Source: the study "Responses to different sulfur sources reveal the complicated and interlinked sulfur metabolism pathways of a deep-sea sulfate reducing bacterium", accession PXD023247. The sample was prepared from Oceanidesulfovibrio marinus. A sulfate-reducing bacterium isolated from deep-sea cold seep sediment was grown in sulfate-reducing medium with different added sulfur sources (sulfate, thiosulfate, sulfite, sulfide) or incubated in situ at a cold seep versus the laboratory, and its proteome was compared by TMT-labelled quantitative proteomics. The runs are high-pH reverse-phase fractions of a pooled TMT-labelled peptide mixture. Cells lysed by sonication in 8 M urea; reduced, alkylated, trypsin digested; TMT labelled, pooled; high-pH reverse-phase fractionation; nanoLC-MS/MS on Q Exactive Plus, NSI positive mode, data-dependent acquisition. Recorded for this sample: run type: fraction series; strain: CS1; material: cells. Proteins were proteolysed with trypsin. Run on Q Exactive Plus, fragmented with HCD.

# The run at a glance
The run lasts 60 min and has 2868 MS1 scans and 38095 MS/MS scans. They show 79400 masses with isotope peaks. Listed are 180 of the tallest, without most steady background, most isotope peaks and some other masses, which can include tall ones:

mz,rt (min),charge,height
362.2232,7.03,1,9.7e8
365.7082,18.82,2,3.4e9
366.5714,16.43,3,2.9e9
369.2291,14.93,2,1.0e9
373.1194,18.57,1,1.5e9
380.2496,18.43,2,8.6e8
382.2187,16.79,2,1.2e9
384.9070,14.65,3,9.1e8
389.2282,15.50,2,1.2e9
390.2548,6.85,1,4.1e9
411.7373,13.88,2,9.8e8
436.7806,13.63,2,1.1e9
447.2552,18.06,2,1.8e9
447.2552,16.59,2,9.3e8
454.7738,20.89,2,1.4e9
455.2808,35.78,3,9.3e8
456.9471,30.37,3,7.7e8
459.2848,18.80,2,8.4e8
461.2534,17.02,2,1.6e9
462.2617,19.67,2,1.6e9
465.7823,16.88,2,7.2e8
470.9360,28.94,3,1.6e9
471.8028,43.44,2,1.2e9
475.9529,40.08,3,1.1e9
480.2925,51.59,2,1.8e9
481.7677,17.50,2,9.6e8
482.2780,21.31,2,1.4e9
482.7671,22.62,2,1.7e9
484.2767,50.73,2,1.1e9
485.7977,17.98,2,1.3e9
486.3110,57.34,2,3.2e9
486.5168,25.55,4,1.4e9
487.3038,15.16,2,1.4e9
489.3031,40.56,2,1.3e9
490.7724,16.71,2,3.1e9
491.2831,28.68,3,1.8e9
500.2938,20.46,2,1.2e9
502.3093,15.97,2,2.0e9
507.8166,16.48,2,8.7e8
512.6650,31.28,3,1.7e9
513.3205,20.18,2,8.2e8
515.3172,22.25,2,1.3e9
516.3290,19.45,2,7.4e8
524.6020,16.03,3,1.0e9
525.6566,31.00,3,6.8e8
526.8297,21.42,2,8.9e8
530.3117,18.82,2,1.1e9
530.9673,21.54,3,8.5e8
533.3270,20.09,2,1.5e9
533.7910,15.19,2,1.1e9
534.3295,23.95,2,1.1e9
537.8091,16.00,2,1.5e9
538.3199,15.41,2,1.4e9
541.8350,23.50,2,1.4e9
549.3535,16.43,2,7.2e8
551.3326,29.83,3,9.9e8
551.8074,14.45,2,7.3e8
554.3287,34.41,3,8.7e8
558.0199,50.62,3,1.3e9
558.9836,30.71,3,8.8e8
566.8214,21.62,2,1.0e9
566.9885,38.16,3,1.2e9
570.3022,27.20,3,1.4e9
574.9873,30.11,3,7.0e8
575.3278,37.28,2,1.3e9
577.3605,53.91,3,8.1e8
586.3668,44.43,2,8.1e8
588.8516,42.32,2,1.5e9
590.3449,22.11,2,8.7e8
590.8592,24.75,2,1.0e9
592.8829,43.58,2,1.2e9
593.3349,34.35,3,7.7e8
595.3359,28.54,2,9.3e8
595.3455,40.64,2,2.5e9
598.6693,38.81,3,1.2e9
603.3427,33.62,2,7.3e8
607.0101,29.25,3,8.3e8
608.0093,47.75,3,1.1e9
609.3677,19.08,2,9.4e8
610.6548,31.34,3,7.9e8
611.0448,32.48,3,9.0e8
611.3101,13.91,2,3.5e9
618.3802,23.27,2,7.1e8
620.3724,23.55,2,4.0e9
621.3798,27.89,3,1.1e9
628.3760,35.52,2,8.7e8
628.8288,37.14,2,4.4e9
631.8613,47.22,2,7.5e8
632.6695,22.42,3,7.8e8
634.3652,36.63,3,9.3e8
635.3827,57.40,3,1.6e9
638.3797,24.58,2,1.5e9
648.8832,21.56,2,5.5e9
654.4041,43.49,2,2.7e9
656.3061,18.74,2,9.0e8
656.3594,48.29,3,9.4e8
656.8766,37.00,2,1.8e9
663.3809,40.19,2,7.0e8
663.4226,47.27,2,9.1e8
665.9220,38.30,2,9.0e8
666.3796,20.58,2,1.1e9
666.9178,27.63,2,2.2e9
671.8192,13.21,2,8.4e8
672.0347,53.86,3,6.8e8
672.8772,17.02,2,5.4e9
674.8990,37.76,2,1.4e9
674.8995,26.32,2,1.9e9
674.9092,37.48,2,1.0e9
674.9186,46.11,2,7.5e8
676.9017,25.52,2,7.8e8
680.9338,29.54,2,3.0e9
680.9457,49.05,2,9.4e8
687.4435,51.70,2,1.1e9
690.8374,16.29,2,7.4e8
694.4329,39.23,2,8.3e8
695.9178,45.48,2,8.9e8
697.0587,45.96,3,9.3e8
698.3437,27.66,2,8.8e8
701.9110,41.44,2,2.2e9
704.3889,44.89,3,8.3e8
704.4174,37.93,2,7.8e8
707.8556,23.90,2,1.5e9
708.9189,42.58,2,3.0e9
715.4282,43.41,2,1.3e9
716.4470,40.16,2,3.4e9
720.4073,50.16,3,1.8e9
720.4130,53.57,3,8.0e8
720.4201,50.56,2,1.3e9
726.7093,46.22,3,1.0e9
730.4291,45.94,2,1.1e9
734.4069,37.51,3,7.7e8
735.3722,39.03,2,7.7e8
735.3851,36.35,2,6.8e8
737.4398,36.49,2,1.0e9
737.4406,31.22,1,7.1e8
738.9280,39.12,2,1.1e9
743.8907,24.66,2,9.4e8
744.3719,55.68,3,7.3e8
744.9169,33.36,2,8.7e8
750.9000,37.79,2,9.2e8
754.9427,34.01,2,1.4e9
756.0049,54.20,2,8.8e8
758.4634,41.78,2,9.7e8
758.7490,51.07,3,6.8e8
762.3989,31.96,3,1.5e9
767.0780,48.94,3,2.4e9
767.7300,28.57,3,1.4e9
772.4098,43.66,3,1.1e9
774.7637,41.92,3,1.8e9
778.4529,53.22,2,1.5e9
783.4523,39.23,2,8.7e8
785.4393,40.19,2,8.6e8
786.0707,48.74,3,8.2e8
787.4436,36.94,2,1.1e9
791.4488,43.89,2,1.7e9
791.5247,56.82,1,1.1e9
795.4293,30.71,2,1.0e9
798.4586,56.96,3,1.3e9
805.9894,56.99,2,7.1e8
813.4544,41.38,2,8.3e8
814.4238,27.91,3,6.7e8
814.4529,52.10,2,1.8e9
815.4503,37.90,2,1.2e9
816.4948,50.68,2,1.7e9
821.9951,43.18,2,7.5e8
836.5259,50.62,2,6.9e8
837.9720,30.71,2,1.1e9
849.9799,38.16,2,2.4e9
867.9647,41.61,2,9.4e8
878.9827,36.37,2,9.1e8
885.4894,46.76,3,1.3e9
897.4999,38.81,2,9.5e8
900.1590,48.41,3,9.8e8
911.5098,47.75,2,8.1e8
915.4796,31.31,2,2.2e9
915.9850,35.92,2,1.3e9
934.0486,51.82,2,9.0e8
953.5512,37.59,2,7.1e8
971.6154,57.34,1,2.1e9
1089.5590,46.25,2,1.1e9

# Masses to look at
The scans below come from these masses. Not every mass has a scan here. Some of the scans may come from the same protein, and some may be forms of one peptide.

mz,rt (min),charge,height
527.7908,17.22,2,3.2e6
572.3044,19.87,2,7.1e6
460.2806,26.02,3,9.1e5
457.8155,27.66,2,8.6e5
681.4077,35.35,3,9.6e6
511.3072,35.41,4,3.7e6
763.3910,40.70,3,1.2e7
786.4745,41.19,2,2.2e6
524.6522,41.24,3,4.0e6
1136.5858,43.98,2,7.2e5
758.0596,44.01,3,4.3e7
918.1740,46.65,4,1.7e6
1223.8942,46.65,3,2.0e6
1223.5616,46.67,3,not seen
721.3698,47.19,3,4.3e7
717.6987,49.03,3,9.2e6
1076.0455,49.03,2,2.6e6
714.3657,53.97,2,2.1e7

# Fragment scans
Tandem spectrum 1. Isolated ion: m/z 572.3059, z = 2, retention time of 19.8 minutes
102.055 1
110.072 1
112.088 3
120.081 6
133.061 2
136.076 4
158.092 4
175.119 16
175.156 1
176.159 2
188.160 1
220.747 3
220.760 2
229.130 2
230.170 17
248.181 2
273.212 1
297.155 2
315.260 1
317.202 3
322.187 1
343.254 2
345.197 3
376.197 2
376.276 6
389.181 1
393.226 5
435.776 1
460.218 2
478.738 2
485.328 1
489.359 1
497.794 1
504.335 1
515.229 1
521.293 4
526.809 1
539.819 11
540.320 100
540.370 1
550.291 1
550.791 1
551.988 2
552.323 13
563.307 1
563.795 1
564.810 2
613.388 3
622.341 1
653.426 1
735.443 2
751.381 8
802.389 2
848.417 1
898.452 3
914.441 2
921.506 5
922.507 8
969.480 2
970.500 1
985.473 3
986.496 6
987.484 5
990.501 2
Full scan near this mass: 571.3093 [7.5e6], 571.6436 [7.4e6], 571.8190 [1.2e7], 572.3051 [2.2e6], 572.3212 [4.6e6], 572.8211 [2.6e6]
Peak identities:
mz,ion
175.119,y1
521.293,b2
622.341,b3
751.381,b4
898.452,b5
969.480,b6
158.092,y1-NH3
229.130,y2-NH3
563.795,precursor-NH3(2+)
102.055,imm E
112.088,imm R-NH3
120.081,imm F
136.076,imm Y
230.170,tag ion
Best match: [+229.1629]-YQTEFAR
Assignment confidence: high

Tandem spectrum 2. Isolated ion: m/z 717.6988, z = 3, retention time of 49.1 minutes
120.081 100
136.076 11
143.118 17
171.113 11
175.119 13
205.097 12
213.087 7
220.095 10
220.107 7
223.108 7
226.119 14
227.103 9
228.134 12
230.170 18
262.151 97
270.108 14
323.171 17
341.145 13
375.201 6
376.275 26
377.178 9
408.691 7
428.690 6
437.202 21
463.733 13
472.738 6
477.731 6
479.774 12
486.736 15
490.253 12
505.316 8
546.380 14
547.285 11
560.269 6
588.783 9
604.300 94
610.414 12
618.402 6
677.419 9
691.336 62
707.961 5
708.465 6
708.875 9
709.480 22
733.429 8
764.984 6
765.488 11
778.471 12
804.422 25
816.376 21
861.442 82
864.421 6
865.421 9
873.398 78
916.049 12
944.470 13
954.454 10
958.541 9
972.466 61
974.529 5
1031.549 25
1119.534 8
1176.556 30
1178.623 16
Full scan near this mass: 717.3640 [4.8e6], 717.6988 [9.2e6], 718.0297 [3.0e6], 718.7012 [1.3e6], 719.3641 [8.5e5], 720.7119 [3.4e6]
Peak identities:
mz,ion
175.119,y1
262.151,y2
377.178,y3
547.285,y5
691.336,y7
804.422,y8
861.442,y9
974.529,y10
1031.549,y11
1178.623,y12
490.253,b2
604.300,b3
816.376,b5
873.398,b6
972.466,b7
1119.534,b8
1176.556,b9
954.454,b7-H2O
944.470,a7
143.118,internal GI-CO
171.113,internal GI
205.097,internal FG
213.087,internal PD
228.134,internal GIG
270.108,internal PDG
341.145,internal ENP
375.201,internal FGIG
120.081,imm F
230.170,tag ion
Best match: [+229.1629]-MENPDGVFGIGLSGGLDSR at M+1
Assignment confidence: high

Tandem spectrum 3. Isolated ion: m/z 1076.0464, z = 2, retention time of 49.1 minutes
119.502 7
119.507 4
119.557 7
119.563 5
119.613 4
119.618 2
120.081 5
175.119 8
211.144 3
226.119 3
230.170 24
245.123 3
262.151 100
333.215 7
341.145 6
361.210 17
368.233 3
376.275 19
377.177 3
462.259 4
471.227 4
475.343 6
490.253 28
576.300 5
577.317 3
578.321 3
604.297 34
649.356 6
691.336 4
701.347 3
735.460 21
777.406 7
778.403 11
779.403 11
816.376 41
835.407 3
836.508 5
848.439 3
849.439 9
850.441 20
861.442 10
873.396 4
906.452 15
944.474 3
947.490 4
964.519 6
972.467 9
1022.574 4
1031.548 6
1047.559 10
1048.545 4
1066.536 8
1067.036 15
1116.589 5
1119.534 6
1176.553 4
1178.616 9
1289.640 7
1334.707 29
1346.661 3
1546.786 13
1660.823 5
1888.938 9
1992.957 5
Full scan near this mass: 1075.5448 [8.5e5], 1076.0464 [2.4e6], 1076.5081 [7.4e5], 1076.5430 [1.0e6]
Peak identities:
mz,ion
175.119,y1
262.151,y2
377.177,y3
691.336,y7
861.442,y9
1031.548,y11
1178.616,y12
1334.707,y14
361.210,b1
490.253,b2
604.297,b3
701.347,b4
816.376,b5
873.396,b6
972.467,b7
1119.534,b8
1176.553,b9
1289.640,b10
1346.661,b11
1546.786,b13
1660.823,b15
1888.938,b17
245.123,y2-NH3
333.215,a1
462.259,a2
576.300,a3
944.474,a7
1066.536,precursor-H2O(2+)
1067.036,precursor-NH3(2+)
341.145,internal ENP
120.081,imm F
230.170,tag ion
Best match: [+229.1629]-MENPDGVFGIGLSGGLDSR at M+1
Assignment confidence: high

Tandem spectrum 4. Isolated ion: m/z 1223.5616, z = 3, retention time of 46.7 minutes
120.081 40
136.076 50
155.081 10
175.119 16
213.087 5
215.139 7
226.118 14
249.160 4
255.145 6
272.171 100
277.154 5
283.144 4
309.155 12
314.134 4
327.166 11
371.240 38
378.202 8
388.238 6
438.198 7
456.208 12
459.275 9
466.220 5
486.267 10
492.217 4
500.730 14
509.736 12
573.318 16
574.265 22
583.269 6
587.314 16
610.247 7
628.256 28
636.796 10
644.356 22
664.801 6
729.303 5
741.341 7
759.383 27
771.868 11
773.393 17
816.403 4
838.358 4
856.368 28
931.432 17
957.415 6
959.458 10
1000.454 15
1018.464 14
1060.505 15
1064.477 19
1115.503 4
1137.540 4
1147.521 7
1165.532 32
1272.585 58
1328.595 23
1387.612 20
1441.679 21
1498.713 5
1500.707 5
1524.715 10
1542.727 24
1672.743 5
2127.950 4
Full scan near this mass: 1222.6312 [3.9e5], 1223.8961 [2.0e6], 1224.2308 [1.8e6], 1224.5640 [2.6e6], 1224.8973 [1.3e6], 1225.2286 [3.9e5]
Peak identities:
mz,ion
175.119,y1
272.171,y2
371.240,y3
486.267,y4
587.314,y5
773.393,y6
959.458,y8
1060.505,y9
1272.585,y11
636.796,y11(2+)
1387.612,y12
1500.707,y13
1672.743,y15
2127.950,y20
1064.477,y20(2+)
388.238,b2
459.275,b3
573.318,b4
644.356,b5
255.145,y2-NH3
1000.454,b9-NH3
1147.521,b10-NH3
1524.715,b13-NH3
155.081,internal PG
213.087,internal DP
215.139,internal LT
226.118,internal PGA
249.160,internal YL-CO
277.154,internal YL
314.134,internal PDT
327.166,internal TPGA
378.202,internal YLT
456.208,internal PGATE
120.081,imm F
136.076,imm Y
Best match: [+229.1629]-SAANANGDSFYLTPGATEGDIDPDTGEWTDVPR
Assignment confidence: high

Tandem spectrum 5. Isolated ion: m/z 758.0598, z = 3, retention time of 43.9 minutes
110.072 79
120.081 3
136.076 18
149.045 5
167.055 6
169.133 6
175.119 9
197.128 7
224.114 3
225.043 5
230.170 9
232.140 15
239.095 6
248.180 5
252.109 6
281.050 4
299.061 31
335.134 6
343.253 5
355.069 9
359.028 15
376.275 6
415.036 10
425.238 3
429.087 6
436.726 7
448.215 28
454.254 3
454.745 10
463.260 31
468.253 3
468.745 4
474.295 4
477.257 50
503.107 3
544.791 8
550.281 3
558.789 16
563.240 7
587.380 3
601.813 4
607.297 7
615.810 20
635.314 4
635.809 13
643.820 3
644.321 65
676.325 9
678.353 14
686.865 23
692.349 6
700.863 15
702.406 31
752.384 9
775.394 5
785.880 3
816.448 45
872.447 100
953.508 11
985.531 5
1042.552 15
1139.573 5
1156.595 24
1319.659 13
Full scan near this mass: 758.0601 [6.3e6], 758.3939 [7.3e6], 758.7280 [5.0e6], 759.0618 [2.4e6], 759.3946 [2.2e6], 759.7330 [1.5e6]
Peak identities:
mz,ion
175.119,y1
232.140,y2
448.215,y4
563.240,y5
676.325,y6
775.394,y7
872.447,y8
436.726,y8(2+)
985.531,y9
1042.552,y10
1156.595,y11
1319.659,y12
785.880,y14(2+)
343.253,b1
474.295,b2
587.380,b3
702.406,b4
816.448,b5
953.508,b6
477.257,b6(2+)
558.789,b7(2+)
615.810,b8(2+)
644.321,b9(2+)
700.863,b10(2+)
1139.573,y11-NH3
468.253,b6-H2O(2+)
468.745,b6-NH3(2+)
550.281,b7-NH3(2+)
607.297,b8-NH3(2+)
635.314,b9-H2O(2+)
635.809,b9-NH3(2+)
692.349,b10-NH3(2+)
752.384,precursor-NH3(3+)
169.133,internal PV-CO
197.128,internal PV
224.114,internal NH-CO
252.109,internal NH
335.134,internal YNG
425.238,internal PVID
110.072,imm H
136.076,imm Y
230.170,tag ion
Best match: [+229.1629]-LMLDNHYNGLPVIDSEGR
Assignment confidence: high

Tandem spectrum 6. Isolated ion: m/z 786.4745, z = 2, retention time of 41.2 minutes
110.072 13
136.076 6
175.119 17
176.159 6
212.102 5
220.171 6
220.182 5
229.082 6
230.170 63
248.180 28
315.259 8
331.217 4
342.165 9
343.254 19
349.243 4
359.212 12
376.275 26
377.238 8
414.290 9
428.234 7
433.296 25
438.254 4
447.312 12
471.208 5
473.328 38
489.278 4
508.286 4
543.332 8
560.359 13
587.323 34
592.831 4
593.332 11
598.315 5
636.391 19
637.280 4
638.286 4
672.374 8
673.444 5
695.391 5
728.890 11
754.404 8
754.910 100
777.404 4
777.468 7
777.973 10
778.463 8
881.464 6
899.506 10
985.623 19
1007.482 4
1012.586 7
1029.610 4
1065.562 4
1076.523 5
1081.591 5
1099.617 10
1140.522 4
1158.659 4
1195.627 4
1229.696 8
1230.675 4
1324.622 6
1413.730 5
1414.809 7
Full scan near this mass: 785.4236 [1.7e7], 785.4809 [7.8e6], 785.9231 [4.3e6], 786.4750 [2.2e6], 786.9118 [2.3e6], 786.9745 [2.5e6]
Peak identities:
mz,ion
376.275,y1
473.328,y2
560.359,y3
673.444,y4
1029.610,y7
1158.659,y8
1229.696,y9
343.254,b1
414.290,b2
543.332,b3
672.374,b4
899.506,b6
1012.586,b7
1099.617,b8
315.259,a1
777.468,precursor-H2O(2+)
230.170,tag ion
777.973,precursor-H2O(2+) 13C
Best match: [+229.1629]-IAEELNLSPK[+229.1629]
Assignment confidence: high

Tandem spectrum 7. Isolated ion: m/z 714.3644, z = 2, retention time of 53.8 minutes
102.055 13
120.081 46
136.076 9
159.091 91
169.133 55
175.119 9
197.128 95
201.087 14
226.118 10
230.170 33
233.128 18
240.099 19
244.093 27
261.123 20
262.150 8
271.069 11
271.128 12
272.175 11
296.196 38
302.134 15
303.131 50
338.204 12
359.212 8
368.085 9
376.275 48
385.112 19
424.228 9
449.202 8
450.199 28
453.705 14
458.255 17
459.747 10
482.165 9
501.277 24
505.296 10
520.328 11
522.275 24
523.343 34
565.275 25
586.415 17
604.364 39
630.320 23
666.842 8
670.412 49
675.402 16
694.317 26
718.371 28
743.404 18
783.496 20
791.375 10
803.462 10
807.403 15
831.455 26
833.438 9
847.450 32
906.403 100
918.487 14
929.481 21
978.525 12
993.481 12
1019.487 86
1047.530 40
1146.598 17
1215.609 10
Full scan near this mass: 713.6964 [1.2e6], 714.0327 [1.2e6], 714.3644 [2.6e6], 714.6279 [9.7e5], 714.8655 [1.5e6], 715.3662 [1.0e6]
Peak identities: none made
Best match: no confident match
Some peaks fit a peptide that may have been co-isolated: [+229.1629]-AFGVAGDAEVWLEGVM[+15.9949]SR [z=3] - y1 175.119, y2 262.150, b3 505.296, y5 565.275, b4 604.364, b5 675.402, y6 694.317, y7 807.403, b7 847.450, b8 918.487, y8 993.481, b9 1047.530, b10 1146.598

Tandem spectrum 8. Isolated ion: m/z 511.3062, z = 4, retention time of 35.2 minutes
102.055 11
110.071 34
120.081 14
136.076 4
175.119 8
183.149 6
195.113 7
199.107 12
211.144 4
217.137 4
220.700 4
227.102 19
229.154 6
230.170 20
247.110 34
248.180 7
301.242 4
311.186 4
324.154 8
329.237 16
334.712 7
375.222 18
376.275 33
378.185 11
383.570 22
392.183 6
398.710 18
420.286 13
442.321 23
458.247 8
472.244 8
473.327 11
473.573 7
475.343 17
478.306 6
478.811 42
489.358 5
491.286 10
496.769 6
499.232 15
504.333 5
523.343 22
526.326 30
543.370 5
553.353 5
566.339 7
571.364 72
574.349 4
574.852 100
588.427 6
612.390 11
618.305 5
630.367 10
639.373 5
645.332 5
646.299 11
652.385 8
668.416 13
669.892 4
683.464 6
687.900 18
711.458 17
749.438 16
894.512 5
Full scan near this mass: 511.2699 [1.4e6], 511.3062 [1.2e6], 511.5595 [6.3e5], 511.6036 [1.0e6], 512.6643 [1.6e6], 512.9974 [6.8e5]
Peak identities:
mz,ion
376.275,y1
473.327,y2
683.464,y4
420.286,y5(2+)
526.326,y7(2+)
574.852,y8(2+)
383.570,y8(3+)
639.373,y9(2+)
687.900,y10(2+)
491.286,y11(3+)
329.237,b1
442.321,b2
571.364,b3
668.416,b4
894.512,b6
566.339,y8-NH3(2+)
630.367,y9-H2O(2+)
553.353,b3-H2O
301.242,a1
543.370,a3
183.149,internal PL-CO
195.113,internal PP
199.107,internal EP-CO
211.144,internal PL
227.102,internal EP
324.154,internal EPP
102.055,imm E
230.170,tag ion
Best match: [+229.1629]-VIEPPEPPDRPLPK[+229.1629]
Assignment confidence: high

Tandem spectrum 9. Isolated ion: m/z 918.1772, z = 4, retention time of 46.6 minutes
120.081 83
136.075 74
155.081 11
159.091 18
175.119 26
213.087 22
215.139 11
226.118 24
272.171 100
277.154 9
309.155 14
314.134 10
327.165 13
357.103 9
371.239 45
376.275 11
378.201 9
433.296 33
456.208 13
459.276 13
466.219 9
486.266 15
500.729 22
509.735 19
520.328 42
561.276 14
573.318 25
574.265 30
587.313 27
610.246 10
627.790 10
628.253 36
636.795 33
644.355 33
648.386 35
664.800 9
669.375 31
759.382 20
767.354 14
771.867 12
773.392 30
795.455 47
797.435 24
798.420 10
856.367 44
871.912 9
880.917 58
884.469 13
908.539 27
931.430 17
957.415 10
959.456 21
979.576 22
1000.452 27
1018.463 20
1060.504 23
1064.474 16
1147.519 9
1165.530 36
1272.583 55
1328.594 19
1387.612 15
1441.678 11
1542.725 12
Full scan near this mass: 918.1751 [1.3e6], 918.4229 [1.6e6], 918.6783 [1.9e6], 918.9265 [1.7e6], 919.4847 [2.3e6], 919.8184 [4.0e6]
Relative to scan 4, this peptide measures about 1.02 Da heavier. The peaks in common include that scan's y5, y6, y8, y9, y11, y11(2+), y12 and y20(2+).
Peak identities:
mz,ion
175.119,y1
272.171,y2
371.239,y3
486.266,y4
587.313,y5
773.392,y6
959.456,y8
1060.504,y9
1272.583,y11
636.795,y11(2+)
1387.612,y12
1064.474,y20(2+)
459.276,b3
573.318,b4
644.355,b5
759.382,b6
931.430,b8
1018.463,b9
1165.530,b10
1328.594,b11
1441.678,b12
1542.725,b13
627.790,y11-H2O(2+)
1000.452,b9-H2O
1147.519,b10-H2O
155.081,internal PG
213.087,internal DP
215.139,internal LT
226.118,internal PGA
277.154,internal YL
314.134,internal PDT
327.165,internal TPGA
378.201,internal YLT
456.208,internal PGATE
120.081,imm F
136.075,imm Y
159.091,imm W
Best match: [+229.1629]-SAANAN[+0.9840]GDSFYLTPGATEGDIDPDTGEWTDVPR
Assignment confidence: high

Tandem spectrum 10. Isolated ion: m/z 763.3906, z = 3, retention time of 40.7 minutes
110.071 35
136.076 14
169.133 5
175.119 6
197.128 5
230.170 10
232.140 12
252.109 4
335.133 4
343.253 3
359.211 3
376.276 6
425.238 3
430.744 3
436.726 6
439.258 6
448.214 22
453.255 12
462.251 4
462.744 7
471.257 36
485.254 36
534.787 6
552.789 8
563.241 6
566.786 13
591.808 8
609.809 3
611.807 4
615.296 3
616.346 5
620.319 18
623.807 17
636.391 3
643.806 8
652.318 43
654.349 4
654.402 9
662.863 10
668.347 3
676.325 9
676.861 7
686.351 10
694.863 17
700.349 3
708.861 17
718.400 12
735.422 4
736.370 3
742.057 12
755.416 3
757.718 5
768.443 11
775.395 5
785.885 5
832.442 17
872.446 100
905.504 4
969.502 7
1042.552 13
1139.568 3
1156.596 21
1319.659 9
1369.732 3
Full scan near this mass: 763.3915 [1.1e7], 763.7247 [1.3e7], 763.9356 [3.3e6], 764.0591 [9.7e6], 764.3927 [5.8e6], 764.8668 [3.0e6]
Relative to scan 5, the neutral mass is about 15.99 Da heavier. Recurring here: scan 5's y6, y7, y8, y8(2+), y10, y11, y12 and y14(2+). Shifted by that mass, divided by the ion's charge: scan 5's b4 to 718.400, b5 to 832.442, b6 to 969.502, b6(2+) to 485.254, b7(2+) to 566.786.
Peak identities:
mz,ion
175.119,y1
232.140,y2
448.214,y4
563.241,y5
676.325,y6
775.395,y7
872.446,y8
436.726,y8(2+)
1042.552,y10
1156.596,y11
1319.659,y12
785.885,y14(2+)
343.253,b1
718.400,b4
832.442,b5
969.502,b6
485.254,b6(2+)
566.786,b7(2+)
623.807,b8(2+)
652.318,b9(2+)
708.861,b10(2+)
1139.568,y11-NH3
654.402,b4-CH4SO
768.443,b5-CH4SO
905.504,b6-CH4SO
615.296,b8-NH3(2+)
643.806,b9-NH3(2+)
700.349,b10-NH3(2+)
742.057,precursor-CH4SO(3+)
757.718,precursor-NH3(3+)
169.133,internal PV-CO
197.128,internal PV
252.109,internal NH
335.133,internal YNG
425.238,internal PVID
110.071,imm H
136.076,imm Y
230.170,tag ion
Best match: [+229.1629]-LM[+15.9949]LDNHYNGLPVIDSEGR
Assignment confidence: high

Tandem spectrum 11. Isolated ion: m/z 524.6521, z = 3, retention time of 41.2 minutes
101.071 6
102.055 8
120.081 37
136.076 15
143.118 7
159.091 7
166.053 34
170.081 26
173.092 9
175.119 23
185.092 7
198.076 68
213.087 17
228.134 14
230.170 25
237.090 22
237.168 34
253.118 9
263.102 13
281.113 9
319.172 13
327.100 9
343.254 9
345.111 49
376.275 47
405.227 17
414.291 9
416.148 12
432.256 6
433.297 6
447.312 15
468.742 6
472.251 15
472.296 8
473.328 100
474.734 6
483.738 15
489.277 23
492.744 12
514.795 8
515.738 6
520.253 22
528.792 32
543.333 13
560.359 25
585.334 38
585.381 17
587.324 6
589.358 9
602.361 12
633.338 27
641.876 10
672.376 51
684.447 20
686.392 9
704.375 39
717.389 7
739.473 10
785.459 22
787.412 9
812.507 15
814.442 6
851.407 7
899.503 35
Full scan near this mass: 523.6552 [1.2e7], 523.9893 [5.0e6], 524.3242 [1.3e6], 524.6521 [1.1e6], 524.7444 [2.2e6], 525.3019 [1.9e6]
The same neutral mass as scan 6, at another charge and at about the same time. Recurring here: scan 6's b1, b2, b3, b4, b6, y1, y2 and y3.
Peak identities:
mz,ion
376.275,y1
473.328,y2
237.168,y2(2+)
560.359,y3
343.254,b1
414.291,b2
543.333,b3
672.376,b4
785.459,b5
899.503,b6
102.055,imm E
230.170,tag ion
Best match: [+229.1629]-IAEELNLSPK[+229.1629]
Assignment confidence: high

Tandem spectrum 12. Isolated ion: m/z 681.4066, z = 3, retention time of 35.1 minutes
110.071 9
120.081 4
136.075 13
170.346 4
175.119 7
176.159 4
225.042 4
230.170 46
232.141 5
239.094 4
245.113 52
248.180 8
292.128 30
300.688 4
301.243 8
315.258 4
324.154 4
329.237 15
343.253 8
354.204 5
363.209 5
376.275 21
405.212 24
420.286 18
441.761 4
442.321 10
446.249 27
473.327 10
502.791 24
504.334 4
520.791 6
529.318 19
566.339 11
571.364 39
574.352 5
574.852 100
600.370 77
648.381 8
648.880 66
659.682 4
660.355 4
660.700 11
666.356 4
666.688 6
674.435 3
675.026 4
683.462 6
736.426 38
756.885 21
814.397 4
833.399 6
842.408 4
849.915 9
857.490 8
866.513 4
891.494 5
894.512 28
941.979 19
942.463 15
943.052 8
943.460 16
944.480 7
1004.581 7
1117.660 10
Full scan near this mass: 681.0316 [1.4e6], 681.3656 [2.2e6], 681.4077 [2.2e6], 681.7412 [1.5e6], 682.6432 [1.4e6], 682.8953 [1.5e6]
The same neutral mass as scan 8, at another charge and at about the same time. The peaks in common include scan 8's b2, b3, b6, y1, y2, y4, y5(2+) and y8(2+).
Peak identities:
mz,ion
376.275,y1
473.327,y2
683.462,y4
420.286,y5(2+)
574.852,y8(2+)
736.426,y11(2+)
857.490,y13(2+)
329.237,b1
442.321,b2
571.364,b3
894.512,b6
566.339,y8-NH3(2+)
301.243,a1
866.513,a6
324.154,internal EPP
230.170,tag ion
Best match: [+229.1629]-VIEPPEPPDRPLPK[+229.1629]
Assignment confidence: high

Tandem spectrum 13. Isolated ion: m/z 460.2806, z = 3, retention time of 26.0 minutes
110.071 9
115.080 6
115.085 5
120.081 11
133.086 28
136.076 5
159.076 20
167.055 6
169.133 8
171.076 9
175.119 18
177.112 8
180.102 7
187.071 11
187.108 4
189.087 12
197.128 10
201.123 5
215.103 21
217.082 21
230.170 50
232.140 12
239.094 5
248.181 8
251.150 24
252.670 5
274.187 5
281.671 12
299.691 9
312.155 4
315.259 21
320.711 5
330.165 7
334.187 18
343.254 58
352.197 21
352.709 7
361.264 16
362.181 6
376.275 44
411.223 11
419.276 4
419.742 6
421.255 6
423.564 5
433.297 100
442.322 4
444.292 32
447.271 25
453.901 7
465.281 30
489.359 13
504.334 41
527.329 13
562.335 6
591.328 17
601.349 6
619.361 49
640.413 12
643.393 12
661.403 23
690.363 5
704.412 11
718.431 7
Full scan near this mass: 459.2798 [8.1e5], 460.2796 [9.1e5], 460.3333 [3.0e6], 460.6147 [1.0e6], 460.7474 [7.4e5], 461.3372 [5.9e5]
Peak identities:
mz,ion
376.275,y1
433.297,y2
504.334,y3
252.670,y3(2+)
619.361,y4
718.431,y5
251.150,b2
352.197,b3
465.281,b4
562.335,b5
281.671,b5(2+)
661.403,b6
601.349,y4-H2O
334.187,b3-H2O
447.271,b4-H2O
643.393,b6-H2O
159.076,internal DA-CO
169.133,internal PV-CO
187.071,internal DA
187.108,internal VD-CO
197.128,internal PV
215.103,internal VD
411.223,internal PVVD
110.071,imm H
230.170,tag ion
Best match: LHTIPVVDAGK[+229.1629]
Assignment confidence: high

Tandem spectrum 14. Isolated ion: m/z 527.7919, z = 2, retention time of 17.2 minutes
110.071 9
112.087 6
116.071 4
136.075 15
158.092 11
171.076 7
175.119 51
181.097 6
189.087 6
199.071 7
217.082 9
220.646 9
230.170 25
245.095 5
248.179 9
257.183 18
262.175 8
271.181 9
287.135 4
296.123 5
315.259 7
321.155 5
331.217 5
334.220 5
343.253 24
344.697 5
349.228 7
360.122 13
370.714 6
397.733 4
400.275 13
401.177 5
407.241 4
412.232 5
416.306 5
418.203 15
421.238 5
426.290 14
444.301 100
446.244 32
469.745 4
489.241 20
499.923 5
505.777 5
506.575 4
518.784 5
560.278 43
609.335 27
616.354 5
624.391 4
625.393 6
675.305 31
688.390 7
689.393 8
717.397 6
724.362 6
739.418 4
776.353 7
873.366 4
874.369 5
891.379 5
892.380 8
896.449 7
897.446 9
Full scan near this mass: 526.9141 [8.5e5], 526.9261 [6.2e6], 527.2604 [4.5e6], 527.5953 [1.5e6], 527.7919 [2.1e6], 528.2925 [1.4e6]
Peak identities:
mz,ion
175.119,y1
609.335,y5
724.362,y6
331.217,b1
446.244,b2
616.354,b4
717.397,b5
158.092,y1-NH3
321.155,y2-NH3
518.784,precursor-H2O(2+)
112.087,imm R-NH3
136.075,imm Y
230.170,tag ion
Best match: [+229.1629]-TN[+0.9840]GLTYR
Assignment confidence: high

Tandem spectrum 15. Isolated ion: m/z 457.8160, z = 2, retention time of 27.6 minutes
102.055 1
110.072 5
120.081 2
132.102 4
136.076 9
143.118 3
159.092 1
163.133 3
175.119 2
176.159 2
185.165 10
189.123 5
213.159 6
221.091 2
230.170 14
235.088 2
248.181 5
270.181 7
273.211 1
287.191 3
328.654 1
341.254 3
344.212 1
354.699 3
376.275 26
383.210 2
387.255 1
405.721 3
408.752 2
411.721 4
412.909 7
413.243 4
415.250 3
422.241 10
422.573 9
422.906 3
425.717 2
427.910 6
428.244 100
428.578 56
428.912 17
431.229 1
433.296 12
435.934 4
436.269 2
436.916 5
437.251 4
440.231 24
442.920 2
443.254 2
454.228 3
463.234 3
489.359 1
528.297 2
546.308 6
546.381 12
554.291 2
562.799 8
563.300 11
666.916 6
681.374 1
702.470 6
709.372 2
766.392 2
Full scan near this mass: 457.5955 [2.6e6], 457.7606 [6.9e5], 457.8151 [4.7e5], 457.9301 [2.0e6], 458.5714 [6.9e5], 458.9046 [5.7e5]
Peak identities:
mz,ion
376.275,y1
433.296,y2
546.381,y3
702.470,y5
213.159,b2
270.181,b3
185.165,a2
230.170,tag ion
Best match: LVGVIGK[+229.1629]
Assignment confidence: fairly high

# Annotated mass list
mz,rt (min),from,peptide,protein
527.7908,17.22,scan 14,[+229.1629]-TN[+0.9840]GLTYR,pilQ
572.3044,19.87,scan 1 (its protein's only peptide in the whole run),[+229.1629]-YQTEFAR,queA (rests on one peptide)
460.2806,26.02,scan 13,LHTIPVVDAGK[+229.1629],CBS domain-containing protein (A0A6P1ZIB9)
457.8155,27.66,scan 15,LVGVIGK[+229.1629],CBS domain-containing protein (A0A6P1ZIB9)
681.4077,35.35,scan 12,[+229.1629]-VIEPPEPPDRPLPK[+229.1629],pilQ
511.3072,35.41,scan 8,[+229.1629]-VIEPPEPPDRPLPK[+229.1629],pilQ
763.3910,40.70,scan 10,[+229.1629]-LM[+15.9949]LDNHYNGLPVIDSEGR,CBS domain-containing protein (A0A6P1ZIB9)
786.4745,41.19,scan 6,[+229.1629]-IAEELNLSPK[+229.1629],DNA-binding response regulator (A0A6P1ZFU8)
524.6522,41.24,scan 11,[+229.1629]-IAEELNLSPK[+229.1629],DNA-binding response regulator (A0A6P1ZFU8)
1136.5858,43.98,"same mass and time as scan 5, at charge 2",[+229.1629]-LMLDNHYNGLPVIDSEGR,CBS domain-containing protein (A0A6P1ZIB9)
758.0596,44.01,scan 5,[+229.1629]-LMLDNHYNGLPVIDSEGR,CBS domain-containing protein (A0A6P1ZIB9)
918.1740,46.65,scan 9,[+229.1629]-SAANAN[+0.9840]GDSFYLTPGATEGDIDPDTGEWTDVPR,pilQ
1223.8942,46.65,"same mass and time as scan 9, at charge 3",[+229.1629]-SAANAN[+0.9840]GDSFYLTPGATEGDIDPDTGEWTDVPR,pilQ
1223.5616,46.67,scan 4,[+229.1629]-SAANANGDSFYLTPGATEGDIDPDTGEWTDVPR,pilQ
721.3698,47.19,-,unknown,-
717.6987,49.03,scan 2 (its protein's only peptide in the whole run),[+229.1629]-MENPDGVFGIGLSGGLDSR at M+1,asparagine synthase (glutamine-hydrolyzing) (A0ABX6NJZ8) (rests on one peptide)
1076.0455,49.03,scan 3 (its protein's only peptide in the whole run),[+229.1629]-MENPDGVFGIGLSGGLDSR at M+1,asparagine synthase (glutamine-hydrolyzing) (A0ABX6NJZ8) (rests on one peptide)
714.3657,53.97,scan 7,unknown,-

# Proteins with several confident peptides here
- Scans 4, 8, 9, 12 and 14: 3 peptides of Type IV pilus secretin PilQ (pilQ, A0A6P1ZIH4). These scans cover residues 63-76, 132-138 and 285-317 of its 569 residues.
- Scans 5, 10, 13 and 15: 3 peptides of CBS domain-containing protein (DQK91_06750, A0A6P1ZIB9). These scans cover residues 27-44 and 123-140 of its 155 residues.